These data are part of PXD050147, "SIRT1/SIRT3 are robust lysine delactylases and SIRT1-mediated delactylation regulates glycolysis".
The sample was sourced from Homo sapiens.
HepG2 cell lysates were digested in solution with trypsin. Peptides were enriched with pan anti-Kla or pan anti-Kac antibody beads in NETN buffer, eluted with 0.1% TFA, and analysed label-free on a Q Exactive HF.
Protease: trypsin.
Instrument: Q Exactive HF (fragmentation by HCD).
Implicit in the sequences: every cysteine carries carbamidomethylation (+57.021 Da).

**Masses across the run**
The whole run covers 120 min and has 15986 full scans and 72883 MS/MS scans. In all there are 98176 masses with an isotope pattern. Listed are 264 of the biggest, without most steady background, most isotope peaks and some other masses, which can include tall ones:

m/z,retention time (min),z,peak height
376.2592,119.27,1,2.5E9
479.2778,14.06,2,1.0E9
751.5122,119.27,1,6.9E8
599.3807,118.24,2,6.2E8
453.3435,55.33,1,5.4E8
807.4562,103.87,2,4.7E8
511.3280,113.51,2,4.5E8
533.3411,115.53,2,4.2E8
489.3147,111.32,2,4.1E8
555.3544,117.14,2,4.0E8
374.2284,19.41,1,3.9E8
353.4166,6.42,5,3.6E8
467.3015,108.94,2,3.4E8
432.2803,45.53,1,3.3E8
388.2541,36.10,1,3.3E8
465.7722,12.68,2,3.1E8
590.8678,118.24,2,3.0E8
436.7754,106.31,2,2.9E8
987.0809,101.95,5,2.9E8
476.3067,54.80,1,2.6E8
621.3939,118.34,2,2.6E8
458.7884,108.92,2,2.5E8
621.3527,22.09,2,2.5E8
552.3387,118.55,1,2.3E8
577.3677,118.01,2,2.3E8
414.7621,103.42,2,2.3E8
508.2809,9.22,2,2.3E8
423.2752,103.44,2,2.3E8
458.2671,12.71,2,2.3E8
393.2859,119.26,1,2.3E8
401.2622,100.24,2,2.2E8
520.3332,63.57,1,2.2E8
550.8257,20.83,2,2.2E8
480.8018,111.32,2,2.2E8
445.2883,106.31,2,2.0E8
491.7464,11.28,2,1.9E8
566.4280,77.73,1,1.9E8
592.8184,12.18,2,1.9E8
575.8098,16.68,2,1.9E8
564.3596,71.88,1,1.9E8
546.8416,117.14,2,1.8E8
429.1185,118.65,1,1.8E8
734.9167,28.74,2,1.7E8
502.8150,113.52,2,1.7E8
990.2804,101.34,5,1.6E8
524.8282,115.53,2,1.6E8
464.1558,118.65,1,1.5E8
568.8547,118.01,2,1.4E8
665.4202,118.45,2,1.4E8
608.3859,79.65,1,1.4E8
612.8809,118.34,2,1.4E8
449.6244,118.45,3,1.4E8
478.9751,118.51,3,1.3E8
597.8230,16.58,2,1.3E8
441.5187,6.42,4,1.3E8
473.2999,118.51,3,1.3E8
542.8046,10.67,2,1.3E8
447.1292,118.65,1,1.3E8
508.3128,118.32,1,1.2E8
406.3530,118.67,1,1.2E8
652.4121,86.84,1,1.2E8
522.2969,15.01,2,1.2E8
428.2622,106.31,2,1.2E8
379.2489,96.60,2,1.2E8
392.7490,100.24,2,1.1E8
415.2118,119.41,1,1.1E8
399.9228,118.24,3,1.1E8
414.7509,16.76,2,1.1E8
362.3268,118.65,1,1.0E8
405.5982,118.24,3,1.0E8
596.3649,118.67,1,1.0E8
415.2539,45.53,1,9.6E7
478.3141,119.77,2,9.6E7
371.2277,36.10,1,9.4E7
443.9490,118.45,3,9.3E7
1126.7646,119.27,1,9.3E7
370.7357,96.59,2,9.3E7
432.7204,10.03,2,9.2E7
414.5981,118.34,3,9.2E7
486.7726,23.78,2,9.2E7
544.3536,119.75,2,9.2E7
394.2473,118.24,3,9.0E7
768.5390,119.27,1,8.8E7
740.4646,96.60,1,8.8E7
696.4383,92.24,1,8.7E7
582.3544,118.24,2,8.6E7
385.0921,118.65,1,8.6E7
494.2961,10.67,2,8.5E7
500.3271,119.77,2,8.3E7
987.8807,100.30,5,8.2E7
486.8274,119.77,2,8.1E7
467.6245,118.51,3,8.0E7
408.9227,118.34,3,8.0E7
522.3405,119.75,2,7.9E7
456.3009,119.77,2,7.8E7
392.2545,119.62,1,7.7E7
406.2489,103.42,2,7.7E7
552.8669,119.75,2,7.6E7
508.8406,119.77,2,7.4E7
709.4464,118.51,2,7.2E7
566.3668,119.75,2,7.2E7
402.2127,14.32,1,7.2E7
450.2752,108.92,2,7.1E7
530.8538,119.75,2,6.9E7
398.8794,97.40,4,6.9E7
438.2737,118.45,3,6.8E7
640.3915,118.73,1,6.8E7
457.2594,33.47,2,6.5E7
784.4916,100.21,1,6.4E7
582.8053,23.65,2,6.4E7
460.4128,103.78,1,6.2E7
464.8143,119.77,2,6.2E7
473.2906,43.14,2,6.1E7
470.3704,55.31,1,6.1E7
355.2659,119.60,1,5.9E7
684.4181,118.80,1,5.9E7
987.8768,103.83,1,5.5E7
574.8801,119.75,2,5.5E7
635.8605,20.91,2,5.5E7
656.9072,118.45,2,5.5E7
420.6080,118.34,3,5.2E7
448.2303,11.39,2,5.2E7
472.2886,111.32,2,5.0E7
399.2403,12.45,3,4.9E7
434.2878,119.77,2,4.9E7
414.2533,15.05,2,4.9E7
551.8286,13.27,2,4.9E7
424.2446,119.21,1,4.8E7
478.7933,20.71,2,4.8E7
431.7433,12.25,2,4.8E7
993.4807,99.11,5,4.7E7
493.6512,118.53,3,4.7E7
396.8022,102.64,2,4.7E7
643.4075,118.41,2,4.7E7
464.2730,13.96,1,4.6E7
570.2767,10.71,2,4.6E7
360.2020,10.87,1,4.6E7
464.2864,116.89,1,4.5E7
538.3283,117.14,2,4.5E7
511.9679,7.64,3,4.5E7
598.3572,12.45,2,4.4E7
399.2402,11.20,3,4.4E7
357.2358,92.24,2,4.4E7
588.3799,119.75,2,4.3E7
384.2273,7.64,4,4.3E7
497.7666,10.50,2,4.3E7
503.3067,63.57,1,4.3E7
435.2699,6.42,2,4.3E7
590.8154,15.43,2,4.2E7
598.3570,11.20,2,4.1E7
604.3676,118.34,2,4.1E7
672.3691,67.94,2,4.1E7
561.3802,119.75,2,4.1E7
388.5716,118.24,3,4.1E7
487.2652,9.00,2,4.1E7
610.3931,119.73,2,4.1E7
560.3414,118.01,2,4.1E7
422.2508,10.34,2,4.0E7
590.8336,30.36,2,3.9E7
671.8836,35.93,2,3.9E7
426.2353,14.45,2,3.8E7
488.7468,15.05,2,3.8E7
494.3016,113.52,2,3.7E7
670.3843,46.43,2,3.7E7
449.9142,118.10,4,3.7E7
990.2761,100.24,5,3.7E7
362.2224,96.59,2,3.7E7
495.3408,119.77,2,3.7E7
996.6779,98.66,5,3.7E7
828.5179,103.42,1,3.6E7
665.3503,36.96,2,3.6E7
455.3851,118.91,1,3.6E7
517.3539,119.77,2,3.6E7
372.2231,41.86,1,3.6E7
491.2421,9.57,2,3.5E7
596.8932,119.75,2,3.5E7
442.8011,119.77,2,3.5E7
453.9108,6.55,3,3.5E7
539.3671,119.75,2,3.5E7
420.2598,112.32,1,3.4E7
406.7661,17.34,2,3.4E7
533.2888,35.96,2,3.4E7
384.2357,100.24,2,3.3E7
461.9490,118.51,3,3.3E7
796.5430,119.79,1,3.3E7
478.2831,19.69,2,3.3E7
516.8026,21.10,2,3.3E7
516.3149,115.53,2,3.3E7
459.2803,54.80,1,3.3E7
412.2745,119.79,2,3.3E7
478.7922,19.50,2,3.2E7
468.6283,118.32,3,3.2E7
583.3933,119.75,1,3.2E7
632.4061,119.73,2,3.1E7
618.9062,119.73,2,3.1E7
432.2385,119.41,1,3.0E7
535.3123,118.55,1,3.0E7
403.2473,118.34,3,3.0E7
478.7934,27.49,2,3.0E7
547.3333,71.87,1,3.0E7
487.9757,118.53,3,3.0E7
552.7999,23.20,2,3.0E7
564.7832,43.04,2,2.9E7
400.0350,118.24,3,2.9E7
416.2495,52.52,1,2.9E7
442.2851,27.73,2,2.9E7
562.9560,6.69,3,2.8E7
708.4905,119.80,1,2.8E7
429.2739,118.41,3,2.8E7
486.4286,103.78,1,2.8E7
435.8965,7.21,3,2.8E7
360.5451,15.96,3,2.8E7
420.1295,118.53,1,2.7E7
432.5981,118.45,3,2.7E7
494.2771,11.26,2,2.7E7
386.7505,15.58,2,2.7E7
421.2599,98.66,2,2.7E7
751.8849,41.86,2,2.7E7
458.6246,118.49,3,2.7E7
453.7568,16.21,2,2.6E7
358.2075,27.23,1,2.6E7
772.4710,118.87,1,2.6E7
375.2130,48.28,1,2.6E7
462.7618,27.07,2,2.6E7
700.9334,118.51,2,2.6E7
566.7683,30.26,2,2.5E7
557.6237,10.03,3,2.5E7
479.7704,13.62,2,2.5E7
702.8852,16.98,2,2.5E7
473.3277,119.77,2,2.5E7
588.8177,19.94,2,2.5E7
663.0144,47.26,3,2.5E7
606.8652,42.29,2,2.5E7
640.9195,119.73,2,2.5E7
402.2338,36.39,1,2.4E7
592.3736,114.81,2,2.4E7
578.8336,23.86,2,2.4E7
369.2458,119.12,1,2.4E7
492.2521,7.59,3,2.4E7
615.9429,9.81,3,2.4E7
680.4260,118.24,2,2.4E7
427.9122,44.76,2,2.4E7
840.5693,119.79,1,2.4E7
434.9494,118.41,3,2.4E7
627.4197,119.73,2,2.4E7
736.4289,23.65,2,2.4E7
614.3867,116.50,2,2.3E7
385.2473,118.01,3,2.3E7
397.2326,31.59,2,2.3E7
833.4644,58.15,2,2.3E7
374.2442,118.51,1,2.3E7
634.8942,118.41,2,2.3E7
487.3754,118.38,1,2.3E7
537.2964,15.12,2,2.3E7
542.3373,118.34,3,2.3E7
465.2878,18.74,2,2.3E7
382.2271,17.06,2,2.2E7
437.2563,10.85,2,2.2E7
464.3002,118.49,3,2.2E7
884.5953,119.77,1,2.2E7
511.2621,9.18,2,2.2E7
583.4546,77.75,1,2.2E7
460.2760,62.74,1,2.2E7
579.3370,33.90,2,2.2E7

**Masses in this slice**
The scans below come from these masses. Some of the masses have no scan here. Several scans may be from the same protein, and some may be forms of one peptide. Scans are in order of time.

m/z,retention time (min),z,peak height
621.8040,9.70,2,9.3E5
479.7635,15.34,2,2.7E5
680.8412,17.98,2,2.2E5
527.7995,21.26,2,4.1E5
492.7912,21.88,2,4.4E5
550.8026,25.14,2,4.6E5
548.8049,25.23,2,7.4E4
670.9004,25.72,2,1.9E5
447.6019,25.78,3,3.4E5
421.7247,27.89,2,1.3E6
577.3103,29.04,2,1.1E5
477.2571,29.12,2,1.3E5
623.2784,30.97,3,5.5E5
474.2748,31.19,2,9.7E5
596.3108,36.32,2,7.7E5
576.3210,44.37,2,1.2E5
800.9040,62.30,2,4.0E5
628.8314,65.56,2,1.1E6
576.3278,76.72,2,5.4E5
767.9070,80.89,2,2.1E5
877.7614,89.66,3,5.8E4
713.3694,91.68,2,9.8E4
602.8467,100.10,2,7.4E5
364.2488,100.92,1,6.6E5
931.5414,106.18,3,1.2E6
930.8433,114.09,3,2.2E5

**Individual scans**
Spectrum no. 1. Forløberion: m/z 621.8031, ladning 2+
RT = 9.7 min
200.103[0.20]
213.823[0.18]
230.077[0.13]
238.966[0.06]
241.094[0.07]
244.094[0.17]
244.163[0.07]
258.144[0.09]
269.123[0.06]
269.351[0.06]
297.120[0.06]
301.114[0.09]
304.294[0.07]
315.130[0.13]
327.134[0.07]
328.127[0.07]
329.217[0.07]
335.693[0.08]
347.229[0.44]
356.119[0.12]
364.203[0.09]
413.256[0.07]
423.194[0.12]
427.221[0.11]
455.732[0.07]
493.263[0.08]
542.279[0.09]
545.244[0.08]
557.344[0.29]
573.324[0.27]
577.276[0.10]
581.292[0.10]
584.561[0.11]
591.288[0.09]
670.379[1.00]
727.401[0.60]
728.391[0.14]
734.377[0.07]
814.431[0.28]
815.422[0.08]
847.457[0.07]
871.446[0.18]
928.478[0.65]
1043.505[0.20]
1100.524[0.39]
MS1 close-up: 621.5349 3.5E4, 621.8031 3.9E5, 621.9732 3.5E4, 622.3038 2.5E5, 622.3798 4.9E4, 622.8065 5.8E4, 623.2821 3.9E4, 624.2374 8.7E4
Suggested sequence: AAGDGGSGPPEK[+72.0211]K
Reliability: possible, 60%
Competing matches: AAGDGGSGPPEKK[+72.0211] - unlikely, 15%
Source protein: E3 ubiquitin-protein ligase BRE1B (RNF40, O75150), if the peptide is right
Assigned peaks under the best match: 200.103 -> b3+; 230.077 -> int(GDG); 244.094 -> int(AGD); 297.120 -> b4-H2O+; 301.114 -> int(AGDG); 315.130 -> b4+; 329.217 -> y2-H2O+; 347.229 -> y2+; 364.203 -> y6++; 427.221 -> y8-H2O++; 455.732 -> y9-H2O++; 573.324 -> y4+; 577.276 -> y12-H2O++; 670.379 -> y5+; 727.401 -> y6+; 814.431 -> y7+; 871.446 -> y8+; 928.478 -> y9+; 1043.505 -> y10+; 1100.524 -> y11+

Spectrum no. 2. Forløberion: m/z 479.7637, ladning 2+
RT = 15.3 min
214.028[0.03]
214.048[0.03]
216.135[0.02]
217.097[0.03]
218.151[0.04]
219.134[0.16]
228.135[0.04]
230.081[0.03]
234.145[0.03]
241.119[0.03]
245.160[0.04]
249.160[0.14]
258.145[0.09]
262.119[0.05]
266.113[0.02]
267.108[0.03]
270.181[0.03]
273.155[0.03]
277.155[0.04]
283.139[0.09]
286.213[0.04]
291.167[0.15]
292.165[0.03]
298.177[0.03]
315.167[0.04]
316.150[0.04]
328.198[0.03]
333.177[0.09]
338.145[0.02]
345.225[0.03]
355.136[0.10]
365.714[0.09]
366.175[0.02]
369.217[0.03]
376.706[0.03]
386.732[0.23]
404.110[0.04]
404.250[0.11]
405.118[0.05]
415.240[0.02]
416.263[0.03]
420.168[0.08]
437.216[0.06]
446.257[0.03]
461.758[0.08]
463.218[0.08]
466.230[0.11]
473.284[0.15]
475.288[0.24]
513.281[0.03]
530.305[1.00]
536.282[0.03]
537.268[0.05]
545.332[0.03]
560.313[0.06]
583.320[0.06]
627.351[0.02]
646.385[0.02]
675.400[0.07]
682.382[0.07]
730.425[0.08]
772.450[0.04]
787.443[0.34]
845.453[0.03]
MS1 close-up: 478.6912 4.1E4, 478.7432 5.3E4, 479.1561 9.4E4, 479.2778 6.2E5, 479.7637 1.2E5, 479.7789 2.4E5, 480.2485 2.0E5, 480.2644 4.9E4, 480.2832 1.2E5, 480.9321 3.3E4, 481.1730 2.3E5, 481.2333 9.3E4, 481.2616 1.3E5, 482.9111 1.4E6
Suggested sequence: EGPK[+72.0211]ALGSK
Reliability: probable, 90%
Competing matches: n/a
Source protein: Replication factor C subunit 1 (RFC1, P35251)
Assigned peaks: 216.135 -> y2-H2O+; 234.145 -> y2+; 258.145 -> int(LGS); 266.113 -> b3-H2O+; 273.155 -> y3-H2O+; 291.167 -> y3+; 386.732 -> y7++; 404.250 -> y4+; 415.240 -> y8++; 466.230 -> b4-H2O+; 475.288 -> y5+; 537.268 -> b5-H2O+; 675.400 -> y6+; 772.450 -> y7+

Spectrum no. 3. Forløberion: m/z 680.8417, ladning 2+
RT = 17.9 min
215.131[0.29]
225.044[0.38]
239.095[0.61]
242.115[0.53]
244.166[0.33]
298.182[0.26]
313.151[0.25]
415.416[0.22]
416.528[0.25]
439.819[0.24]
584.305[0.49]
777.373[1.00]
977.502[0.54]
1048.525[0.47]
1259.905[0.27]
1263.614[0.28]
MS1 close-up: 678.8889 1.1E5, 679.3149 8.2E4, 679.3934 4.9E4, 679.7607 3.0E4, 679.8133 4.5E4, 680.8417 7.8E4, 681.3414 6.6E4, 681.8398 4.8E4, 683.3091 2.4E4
Suggested sequence: PGSAAK[+72.0211]GSELSER
Reliability: possible, 40%
Competing matches: n/a
Source protein: Translation initiation factor eIF2B subunit beta (EIF2B2, P49770), if the peptide is right
Assigned peaks: 242.115 -> b3+; 313.151 -> b4+; 584.305 -> b6+; 777.373 -> y7+; 977.502 -> y8+; 1048.525 -> y9+; 1263.614 -> y12+

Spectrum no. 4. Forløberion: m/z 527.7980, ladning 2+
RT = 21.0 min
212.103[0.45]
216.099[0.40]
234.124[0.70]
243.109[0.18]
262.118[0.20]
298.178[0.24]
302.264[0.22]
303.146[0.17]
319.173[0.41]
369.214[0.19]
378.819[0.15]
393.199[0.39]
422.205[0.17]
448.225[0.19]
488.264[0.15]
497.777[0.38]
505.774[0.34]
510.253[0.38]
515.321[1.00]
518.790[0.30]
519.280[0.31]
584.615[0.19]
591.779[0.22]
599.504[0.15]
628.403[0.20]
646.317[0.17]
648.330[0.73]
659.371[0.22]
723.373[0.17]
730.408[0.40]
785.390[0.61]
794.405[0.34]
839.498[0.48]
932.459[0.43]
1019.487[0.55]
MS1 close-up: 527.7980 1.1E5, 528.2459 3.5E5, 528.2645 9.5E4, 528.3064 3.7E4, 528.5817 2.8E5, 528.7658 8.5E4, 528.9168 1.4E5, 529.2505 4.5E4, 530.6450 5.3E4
Suggested sequence: SQPNIPK[+72.0211]AK
Reliability: unlikely, 35%
Competing matches: n/a
Source protein: 7-dehydrocholesterol reductase (DHCR7, Q9UBM7), if the peptide is right
Assigned peaks: 216.099 -> b2+; 369.214 -> int(PK[+72.0211]A); 515.321 -> y4+; 518.790 -> p-H2O++; 519.280 -> p-NH3++; 628.403 -> y5+; 839.498 -> y7+

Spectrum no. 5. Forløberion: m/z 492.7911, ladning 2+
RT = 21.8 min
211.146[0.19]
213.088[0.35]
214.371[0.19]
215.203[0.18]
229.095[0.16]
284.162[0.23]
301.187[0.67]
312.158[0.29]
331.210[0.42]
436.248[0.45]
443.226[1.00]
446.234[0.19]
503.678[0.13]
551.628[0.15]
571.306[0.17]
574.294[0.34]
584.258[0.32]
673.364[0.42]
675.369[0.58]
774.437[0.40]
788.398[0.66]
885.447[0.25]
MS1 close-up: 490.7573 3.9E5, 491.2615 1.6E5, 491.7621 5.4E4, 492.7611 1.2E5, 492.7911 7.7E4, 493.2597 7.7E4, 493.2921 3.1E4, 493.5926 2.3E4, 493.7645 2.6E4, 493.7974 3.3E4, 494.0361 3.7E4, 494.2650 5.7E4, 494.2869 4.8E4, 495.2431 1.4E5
Suggested sequence: LPVSSK[+72.0211]PGK
Reliability: probable, 85%
Competing matches: n/a
Source protein: Replication factor C subunit 1 (RFC1, P35251)
Assigned peaks: 211.146 -> b2+; 284.162 -> y3-NH3+; 301.187 -> y3+; 436.248 -> y8++; 571.306 -> y5-NH3+; 675.369 -> y6+; 774.437 -> y7+

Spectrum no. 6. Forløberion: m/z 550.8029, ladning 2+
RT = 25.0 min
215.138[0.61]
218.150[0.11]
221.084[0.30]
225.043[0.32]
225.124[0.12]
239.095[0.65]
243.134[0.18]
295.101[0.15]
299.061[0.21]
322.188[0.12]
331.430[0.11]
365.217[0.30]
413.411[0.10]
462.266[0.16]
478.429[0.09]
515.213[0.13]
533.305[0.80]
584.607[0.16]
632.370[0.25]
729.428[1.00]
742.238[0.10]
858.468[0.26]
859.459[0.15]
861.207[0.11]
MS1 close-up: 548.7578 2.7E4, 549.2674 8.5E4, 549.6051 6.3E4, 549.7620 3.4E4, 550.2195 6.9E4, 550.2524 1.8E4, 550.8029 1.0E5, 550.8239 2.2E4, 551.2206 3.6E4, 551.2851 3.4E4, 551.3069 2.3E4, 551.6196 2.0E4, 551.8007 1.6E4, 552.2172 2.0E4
Suggested sequence: EIEPVASK[+72.0211]R
Reliability: probable, 90%
Competing matches: n/a
Source protein: Replication factor C subunit 1 (RFC1, P35251)
Assigned peaks: 215.138 -> a2+; 225.124 -> b2-H2O+; 243.134 -> b2+; 365.217 -> y6++; 462.266 -> y3+; 533.305 -> y4+; 632.370 -> y5+; 729.428 -> y6+; 858.468 -> y7+

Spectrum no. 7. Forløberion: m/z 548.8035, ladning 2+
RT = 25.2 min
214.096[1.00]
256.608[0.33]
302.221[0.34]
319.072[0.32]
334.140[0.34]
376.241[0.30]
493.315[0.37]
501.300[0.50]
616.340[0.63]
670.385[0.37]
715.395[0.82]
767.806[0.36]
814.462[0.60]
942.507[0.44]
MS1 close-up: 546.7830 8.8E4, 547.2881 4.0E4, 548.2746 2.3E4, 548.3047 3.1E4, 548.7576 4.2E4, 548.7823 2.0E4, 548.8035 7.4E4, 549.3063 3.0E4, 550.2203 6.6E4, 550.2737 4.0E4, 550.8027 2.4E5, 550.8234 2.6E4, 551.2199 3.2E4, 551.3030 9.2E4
Suggested sequence: GPQVDVK[+72.0211]GPK
Reliability: unlikely, 35%
Competing matches: n/a
Source protein: Protein AHNAK2 (AHNAK2, Q8IVF2), if the peptide is right
Assigned peaks: 501.300 -> y4+; 715.395 -> y6+; 814.462 -> y7+; 942.507 -> y8+

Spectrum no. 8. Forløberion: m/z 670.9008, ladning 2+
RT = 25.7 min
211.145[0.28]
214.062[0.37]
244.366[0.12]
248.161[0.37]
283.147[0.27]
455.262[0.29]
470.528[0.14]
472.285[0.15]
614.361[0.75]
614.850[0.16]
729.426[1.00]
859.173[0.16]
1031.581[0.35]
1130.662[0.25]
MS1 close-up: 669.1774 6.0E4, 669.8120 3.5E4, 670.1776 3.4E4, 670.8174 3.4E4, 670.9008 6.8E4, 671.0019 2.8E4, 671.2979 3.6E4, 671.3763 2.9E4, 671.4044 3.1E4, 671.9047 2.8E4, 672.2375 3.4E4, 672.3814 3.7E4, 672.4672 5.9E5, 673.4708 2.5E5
Suggested sequence: LPVSSKPGK[+72.0211]ISR
Reliability: unlikely, 35%
Competing matches: n/a
Source protein: Replication factor C subunit 1 (RFC1, P35251), if the peptide is right
Assigned peaks: 211.145 -> b2+; 614.361 -> y11++; 729.426 -> y6+; 1031.581 -> y9+; 1130.662 -> y10+

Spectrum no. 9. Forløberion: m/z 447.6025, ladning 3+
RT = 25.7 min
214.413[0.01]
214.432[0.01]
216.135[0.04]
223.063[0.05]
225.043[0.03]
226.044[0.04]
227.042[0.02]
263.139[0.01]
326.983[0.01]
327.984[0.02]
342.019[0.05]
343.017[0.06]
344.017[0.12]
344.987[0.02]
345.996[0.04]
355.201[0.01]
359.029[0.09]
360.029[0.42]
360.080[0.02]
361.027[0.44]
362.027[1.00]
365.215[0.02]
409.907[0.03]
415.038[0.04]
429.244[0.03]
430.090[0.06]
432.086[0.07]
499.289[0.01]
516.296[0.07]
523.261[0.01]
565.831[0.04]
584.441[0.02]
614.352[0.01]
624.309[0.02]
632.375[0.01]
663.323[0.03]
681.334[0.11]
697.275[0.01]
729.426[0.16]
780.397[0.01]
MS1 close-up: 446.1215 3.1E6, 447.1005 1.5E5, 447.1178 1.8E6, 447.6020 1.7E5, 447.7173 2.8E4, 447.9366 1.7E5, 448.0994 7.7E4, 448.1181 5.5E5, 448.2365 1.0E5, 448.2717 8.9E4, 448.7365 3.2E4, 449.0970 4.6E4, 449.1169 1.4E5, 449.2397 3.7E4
Suggested sequence: LPVSSKPGK[+72.0211]ISR
Reliability: unlikely, 30%
Competing matches: n/a
Source protein: Replication factor C subunit 1 (RFC1, P35251), if the peptide is right
Assigned peaks: 365.215 -> y6++; 409.907 -> y11+++; 516.296 -> y9++; 565.831 -> y10++; 614.352 -> y11++; 632.375 -> y5+; 729.426 -> y6+

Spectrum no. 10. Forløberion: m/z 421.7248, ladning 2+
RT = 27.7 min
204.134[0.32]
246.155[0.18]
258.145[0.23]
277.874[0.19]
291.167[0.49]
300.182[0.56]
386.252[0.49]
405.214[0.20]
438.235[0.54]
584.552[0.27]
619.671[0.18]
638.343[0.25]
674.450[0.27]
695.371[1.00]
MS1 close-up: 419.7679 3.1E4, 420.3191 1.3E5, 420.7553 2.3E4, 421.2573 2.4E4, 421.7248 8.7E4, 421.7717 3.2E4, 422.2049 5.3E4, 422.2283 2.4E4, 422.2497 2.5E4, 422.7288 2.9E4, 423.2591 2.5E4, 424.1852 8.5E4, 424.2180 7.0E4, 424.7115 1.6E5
Suggested sequence: FGK[+72.0211]FSGK
Reliability: probable, 90%
Competing matches: n/a
Source protein: Replication factor C subunit 1 (RFC1, P35251)
Assigned peaks: 204.134 -> y2+; 258.145 -> int(GK[+72.0211]); 291.167 -> y3+; 405.214 -> b3+; 438.235 -> y4+; 638.343 -> y5+; 695.371 -> y6+

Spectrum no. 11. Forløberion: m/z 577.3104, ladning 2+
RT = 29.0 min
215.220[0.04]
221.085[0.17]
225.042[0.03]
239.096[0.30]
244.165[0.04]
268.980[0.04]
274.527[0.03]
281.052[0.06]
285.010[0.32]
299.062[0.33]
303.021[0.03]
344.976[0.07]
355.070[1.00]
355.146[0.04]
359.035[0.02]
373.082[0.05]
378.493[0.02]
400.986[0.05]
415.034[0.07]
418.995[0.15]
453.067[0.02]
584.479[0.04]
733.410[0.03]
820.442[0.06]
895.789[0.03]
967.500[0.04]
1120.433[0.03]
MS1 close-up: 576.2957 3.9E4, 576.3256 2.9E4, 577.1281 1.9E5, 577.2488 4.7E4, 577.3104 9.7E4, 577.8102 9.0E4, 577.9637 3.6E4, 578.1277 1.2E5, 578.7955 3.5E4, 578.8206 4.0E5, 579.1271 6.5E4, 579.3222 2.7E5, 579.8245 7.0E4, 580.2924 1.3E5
Suggested sequence: VSFSSTK[+72.0211]TPK
Reliability: unlikely, 35%
Competing matches: n/a
Source protein: Protein AHNAK2 (AHNAK2, Q8IVF2), if the peptide is right
Assigned peaks: 244.165 -> y2+; 733.410 -> y6+; 820.442 -> y7+; 967.500 -> y8+

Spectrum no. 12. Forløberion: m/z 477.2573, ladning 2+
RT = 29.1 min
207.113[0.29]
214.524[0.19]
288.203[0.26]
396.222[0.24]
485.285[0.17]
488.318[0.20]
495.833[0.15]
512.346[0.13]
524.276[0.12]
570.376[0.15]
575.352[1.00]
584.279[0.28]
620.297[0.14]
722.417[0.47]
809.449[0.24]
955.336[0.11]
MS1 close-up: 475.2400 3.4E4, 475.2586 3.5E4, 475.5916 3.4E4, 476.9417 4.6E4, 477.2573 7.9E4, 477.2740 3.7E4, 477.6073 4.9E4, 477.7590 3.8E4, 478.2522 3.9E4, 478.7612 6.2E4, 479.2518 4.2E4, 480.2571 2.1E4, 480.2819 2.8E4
Suggested sequence: SGSFSK[+72.0211]LR
Reliability: probable, 90%
Competing matches: n/a
Source protein: Isoform J of Kinesin light chain 1 (KLC1, Q07866-4) (or a close relative)
Assigned peaks: 288.203 -> y2+; 396.222 -> y6-H2O++; 488.318 -> y3+; 575.352 -> y4+; 722.417 -> y5+; 809.449 -> y6+

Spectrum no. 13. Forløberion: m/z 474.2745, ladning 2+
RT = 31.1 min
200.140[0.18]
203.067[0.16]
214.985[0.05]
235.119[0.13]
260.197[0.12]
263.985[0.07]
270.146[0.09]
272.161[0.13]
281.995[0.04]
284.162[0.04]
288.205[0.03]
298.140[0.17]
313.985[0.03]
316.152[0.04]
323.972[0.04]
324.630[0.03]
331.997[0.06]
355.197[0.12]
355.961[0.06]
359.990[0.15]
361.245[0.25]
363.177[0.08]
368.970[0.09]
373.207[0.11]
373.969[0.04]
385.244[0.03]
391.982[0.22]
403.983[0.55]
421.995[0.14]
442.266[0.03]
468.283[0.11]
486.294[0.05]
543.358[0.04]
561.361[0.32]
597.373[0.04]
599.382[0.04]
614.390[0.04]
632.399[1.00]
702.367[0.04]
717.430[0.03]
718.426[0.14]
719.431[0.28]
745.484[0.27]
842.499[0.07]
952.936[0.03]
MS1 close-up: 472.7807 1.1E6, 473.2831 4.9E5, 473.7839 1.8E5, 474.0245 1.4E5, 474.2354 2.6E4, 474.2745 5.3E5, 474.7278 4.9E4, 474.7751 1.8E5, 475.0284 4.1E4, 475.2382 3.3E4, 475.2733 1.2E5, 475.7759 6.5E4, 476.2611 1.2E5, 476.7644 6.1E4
Suggested sequence: DSLAK[+72.0211]TIK
Reliability: probable, 90%
Competing matches: n/a
Source protein: Replication factor C subunit 1 (RFC1, P35251)
Assigned peaks: 203.067 -> b2+; 260.197 -> y2+; 272.161 -> int(AK[+72.0211]); 298.140 -> b3-H2O+; 316.152 -> b3+; 355.197 -> int(AK[+72.0211]T-H2O); 361.245 -> y3+; 373.207 -> int(AK[+72.0211]T); 385.244 -> int(LAK[+72.0211]); 486.294 -> int(LAK[+72.0211]T); 561.361 -> y4+; 614.390 -> y5-H2O+; 632.399 -> y5+; 745.484 -> y6+

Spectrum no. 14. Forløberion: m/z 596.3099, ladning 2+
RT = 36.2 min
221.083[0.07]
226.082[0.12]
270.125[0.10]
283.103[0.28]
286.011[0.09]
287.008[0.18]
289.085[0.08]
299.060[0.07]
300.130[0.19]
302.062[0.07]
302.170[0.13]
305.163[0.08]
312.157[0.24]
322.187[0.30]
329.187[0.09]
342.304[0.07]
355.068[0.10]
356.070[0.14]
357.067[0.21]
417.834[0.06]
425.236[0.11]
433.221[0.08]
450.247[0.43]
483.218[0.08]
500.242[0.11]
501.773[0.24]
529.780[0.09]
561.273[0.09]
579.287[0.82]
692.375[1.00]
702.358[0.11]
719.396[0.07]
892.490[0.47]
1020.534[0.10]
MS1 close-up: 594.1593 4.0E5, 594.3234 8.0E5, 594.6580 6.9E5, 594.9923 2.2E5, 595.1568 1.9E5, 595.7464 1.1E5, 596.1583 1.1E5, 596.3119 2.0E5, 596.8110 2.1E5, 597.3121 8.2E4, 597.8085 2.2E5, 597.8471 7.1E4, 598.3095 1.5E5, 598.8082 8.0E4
Suggested sequence: GNQK[+72.0211]LEQFR
Reliability: probable, 90%
Competing matches: n/a
Source protein: Retinitis pigmentosa 9 protein (RP9, Q8TA86)
Assigned peaks: 283.103 -> b3-NH3+; 300.130 -> b3+; 305.163 -> y2-NH3+; 322.187 -> y2+; 433.221 -> y3-NH3+; 450.247 -> y3+; 483.218 -> b4-NH3+; 500.242 -> b4+; 501.773 -> y7-H2O++; 561.273 -> y4-H2O+; 579.287 -> y4+; 692.375 -> y5+; 892.490 -> y6+; 1020.534 -> y7+

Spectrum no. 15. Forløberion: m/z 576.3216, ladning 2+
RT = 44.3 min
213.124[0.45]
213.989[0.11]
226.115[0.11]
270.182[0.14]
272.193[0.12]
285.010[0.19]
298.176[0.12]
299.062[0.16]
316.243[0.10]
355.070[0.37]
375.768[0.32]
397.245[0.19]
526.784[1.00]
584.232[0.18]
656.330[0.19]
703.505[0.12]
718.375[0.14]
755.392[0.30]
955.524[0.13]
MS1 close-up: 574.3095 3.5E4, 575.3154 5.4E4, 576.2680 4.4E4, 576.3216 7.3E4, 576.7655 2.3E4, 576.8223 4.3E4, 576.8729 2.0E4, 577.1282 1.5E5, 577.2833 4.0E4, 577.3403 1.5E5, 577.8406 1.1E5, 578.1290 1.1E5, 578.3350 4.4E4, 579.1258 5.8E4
Suggested sequence: VPK[+72.0211]VSFSSTK
Reliability: possible, 40%
Competing matches: n/a
Source protein: Protein AHNAK2 (AHNAK2, Q8IVF2), if the peptide is right
Assigned peaks: 270.182 -> int(PK[+72.0211]-CO); 298.176 -> int(PK[+72.0211]); 397.245 -> b3+; 526.784 -> y9++; 656.330 -> y6+; 718.375 -> int(PK[+72.0211]VSFS); 755.392 -> y7+; 955.524 -> y8+

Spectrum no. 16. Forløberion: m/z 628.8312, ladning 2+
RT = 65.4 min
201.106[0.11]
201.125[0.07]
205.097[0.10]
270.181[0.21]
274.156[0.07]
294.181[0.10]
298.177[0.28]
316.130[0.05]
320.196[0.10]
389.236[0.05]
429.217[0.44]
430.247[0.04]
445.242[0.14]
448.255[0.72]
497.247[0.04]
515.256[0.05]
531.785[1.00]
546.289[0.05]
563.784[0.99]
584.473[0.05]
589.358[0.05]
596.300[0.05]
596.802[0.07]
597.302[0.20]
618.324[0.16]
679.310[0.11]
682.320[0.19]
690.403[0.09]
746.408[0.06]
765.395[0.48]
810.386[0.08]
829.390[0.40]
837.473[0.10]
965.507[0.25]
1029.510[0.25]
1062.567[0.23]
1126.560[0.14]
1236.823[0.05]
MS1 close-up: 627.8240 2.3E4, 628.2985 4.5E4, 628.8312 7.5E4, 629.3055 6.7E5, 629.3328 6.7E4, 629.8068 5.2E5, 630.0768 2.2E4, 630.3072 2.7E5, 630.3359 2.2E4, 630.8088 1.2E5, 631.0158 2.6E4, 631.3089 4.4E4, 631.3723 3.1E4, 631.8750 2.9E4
Suggested sequence: FGTNFTK[+72.0211]LEK
Reliability: possible, 40%
Competing matches: n/a
Source protein: Thioredoxin domain-containing protein 9 (TXNDC9, O14530), if the peptide is right
Assigned peaks: 205.097 -> b2+; 389.236 -> y3+; 546.289 -> y9-H2O++; 589.358 -> y4+; 690.403 -> y5+; 837.473 -> y6+

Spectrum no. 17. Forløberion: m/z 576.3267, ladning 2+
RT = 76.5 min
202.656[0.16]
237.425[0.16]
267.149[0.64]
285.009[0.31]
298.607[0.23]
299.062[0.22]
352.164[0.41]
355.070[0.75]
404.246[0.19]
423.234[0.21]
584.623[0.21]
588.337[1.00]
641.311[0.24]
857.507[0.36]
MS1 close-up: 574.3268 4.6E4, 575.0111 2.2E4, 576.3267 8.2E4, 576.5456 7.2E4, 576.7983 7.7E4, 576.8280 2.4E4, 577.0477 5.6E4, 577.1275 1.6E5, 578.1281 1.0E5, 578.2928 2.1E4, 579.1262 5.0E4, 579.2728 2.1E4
Suggested sequence: FFGVIPSGK[+72.0211]K
Reliability: unlikely, 35%
Competing matches: n/a
Source protein: Replication factor C subunit 1 (RFC1, P35251), if the peptide is right
Assigned peaks: 267.149 -> a2+; 352.164 -> b3+; 404.246 -> y3+; 588.337 -> y5+; 857.507 -> y8+

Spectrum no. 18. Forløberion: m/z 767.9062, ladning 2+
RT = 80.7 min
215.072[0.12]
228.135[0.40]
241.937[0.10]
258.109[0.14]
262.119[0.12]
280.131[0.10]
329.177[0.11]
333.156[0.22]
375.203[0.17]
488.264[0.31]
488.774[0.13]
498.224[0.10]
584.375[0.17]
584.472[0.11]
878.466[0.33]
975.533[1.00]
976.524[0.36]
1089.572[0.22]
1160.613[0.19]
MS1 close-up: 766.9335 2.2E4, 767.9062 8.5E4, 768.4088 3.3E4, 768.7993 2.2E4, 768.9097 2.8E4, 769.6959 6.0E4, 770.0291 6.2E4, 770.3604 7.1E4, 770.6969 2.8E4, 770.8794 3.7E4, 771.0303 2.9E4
Suggested sequence: LNFANPPFK[+72.0211]STAR
Reliability: unlikely, 35%
Competing matches: n/a
Source protein: Dual specificity mitogen-activated protein kinase kinase 4 (MAP2K4, P45985), if the peptide is right
Assigned peaks: 228.135 -> b2+; 262.119 -> int(NF); 333.156 -> int(NFA); 375.203 -> b3+; 488.264 -> y8++; 878.466 -> y7+; 975.533 -> y8+; 1089.572 -> y9+; 1160.613 -> y10+

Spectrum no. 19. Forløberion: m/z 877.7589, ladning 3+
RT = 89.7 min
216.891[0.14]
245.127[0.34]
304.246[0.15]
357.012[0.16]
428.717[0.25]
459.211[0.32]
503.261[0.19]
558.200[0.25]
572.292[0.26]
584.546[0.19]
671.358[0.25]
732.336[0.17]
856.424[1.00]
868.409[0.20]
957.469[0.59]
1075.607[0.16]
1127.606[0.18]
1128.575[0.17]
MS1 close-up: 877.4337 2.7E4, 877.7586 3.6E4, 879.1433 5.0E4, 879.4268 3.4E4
Suggested sequence: K[+72.0211]EELVPSEEDFQGITPGAQGPSSR at M+1
Reliability: possible, 40%
Competing matches: n/a
Source protein: E3 ubiquitin-protein ligase BRE1B (RNF40, O75150), if the peptide is right
Assigned peaks: 245.127 -> y2-NH3+; 428.717 -> y9++; 459.211 -> b3+; 503.261 -> y5+; 558.200 -> int(PSEED); 572.292 -> b4+; 671.358 -> b5+; 856.424 -> y9+; 957.469 -> y10+

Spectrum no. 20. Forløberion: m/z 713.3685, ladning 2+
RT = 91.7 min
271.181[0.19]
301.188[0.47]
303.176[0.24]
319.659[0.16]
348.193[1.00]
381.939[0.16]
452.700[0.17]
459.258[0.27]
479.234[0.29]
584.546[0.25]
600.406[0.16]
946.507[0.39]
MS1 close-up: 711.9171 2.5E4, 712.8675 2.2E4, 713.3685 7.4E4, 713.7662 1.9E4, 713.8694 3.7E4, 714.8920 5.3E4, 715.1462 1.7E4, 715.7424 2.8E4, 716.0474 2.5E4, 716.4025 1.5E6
Suggested sequence: FK[+72.0211]MPSFGVSAPGK at M+1
Reliability: possible, 40%
Competing matches: n/a
Source protein: Protein AHNAK2 (AHNAK2, Q8IVF2), if the peptide is right
Assigned peaks: 301.188 -> y3+; 348.193 -> b2+; 459.258 -> y5+; 479.234 -> b3+; 946.507 -> y10+

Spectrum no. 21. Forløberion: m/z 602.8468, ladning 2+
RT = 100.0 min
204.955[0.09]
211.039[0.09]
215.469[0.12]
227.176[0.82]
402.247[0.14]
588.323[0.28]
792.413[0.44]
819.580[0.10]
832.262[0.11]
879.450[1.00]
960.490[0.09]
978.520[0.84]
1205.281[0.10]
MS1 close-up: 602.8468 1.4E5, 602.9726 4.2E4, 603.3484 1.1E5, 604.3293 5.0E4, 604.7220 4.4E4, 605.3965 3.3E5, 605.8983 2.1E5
Suggested sequence: LLVSGFWGVAR
Reliability: confident, 99%
Competing matches: n/a
Source protein: 7-dehydrocholesterol reductase (DHCR7, Q9UBM7)
Assigned peaks: 227.176 -> b2+; 402.247 -> y4+; 588.323 -> y5+; 792.413 -> y7+; 879.450 -> y8+; 978.520 -> y9+

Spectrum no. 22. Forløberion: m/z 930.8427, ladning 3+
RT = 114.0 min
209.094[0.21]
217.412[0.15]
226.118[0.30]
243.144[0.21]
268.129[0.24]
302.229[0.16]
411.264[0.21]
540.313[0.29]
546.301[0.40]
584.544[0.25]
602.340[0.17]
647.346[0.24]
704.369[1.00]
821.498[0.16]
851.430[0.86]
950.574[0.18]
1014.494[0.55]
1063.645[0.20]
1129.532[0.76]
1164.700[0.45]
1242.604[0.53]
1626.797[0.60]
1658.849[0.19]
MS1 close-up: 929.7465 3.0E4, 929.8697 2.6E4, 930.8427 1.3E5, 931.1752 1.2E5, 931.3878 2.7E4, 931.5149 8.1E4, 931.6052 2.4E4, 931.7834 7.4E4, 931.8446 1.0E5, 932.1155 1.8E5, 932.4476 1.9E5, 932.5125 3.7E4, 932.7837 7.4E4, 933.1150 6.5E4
Suggested sequence: NKPLSPIK[+72.0211]LTPTSVLDYFGTGSVQR
Reliability: probable, 90%
Competing matches: n/a
Source protein: Replication factor C subunit 1 (RFC1, P35251)
Assigned peaks: 226.118 -> b2-NH3+; 243.144 -> b2+; 540.313 -> b5+; 546.301 -> y5+; 647.346 -> y6+; 704.369 -> y7+; 851.430 -> y8+; 950.574 -> b8+; 1014.494 -> y9+; 1063.645 -> b9+; 1129.532 -> y10+; 1164.700 -> b10+; 1242.604 -> y11+; 1626.797 -> y15+

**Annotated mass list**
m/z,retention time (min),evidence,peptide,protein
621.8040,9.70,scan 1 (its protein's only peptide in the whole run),AAGDGGSGPPEK[+72.0211]K (uncertain),"RNF40, if the peptide is right (rests on one peptide)"
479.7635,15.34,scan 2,EGPK[+72.0211]ALGSK,RFC1
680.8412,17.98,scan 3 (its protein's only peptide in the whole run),PGSAAK[+72.0211]GSELSER (only a guess),"EIF2B2, if the peptide is right (rests on one peptide)"
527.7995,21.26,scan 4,SQPNIPK[+72.0211]AK (only a guess),"DHCR7, if the peptide is right"
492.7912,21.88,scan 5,LPVSSK[+72.0211]PGK,RFC1
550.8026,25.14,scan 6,EIEPVASK[+72.0211]R,RFC1
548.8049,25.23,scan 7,GPQVDVK[+72.0211]GPK (only a guess),"AHNAK2, if the peptide is right"
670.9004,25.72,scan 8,LPVSSKPGK[+72.0211]ISR (only a guess),"RFC1, if the peptide is right"
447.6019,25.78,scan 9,LPVSSKPGK[+72.0211]ISR (only a guess),"RFC1, if the peptide is right"
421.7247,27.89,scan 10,FGK[+72.0211]FSGK,RFC1
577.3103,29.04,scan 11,VSFSSTK[+72.0211]TPK (only a guess),"AHNAK2, if the peptide is right"
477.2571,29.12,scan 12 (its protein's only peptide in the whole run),SGSFSK[+72.0211]LR,KLC1 (or a close relative) (rests on one peptide)
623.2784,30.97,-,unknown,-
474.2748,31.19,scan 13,DSLAK[+72.0211]TIK,RFC1
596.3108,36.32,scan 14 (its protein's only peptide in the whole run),GNQK[+72.0211]LEQFR,RP9 (rests on one peptide)
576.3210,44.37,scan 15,VPK[+72.0211]VSFSSTK (only a guess),"AHNAK2, if the peptide is right"
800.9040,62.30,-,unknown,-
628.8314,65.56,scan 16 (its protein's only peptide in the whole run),FGTNFTK[+72.0211]LEK (only a guess),"TXNDC9, if the peptide is right (rests on one peptide)"
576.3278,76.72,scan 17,FFGVIPSGK[+72.0211]K (only a guess),"RFC1, if the peptide is right"
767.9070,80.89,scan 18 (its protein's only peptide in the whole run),LNFANPPFK[+72.0211]STAR (only a guess),"MAP2K4, if the peptide is right (rests on one peptide)"
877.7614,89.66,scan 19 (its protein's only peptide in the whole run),K[+72.0211]EELVPSEEDFQGITPGAQGPSSR at M+1 (only a guess),"RNF40, if the peptide is right (rests on one peptide)"
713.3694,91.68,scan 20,FK[+72.0211]MPSFGVSAPGK at M+1 (only a guess),"AHNAK2, if the peptide is right"
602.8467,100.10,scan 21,LLVSGFWGVAR,DHCR7
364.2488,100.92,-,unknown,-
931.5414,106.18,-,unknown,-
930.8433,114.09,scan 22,NKPLSPIK[+72.0211]LTPTSVLDYFGTGSVQR,RFC1

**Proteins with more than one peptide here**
- Scans 2, 5, 6, 10, 13 and 22: 6 peptides of Replication factor C subunit 1 (RFC1, P35251). These scans cover residues 89-97, 152-176, 332-340, 389-397, 536-543 and 632-638 of its 1148 residues. Scans 8, 9 and 17 may belong here too.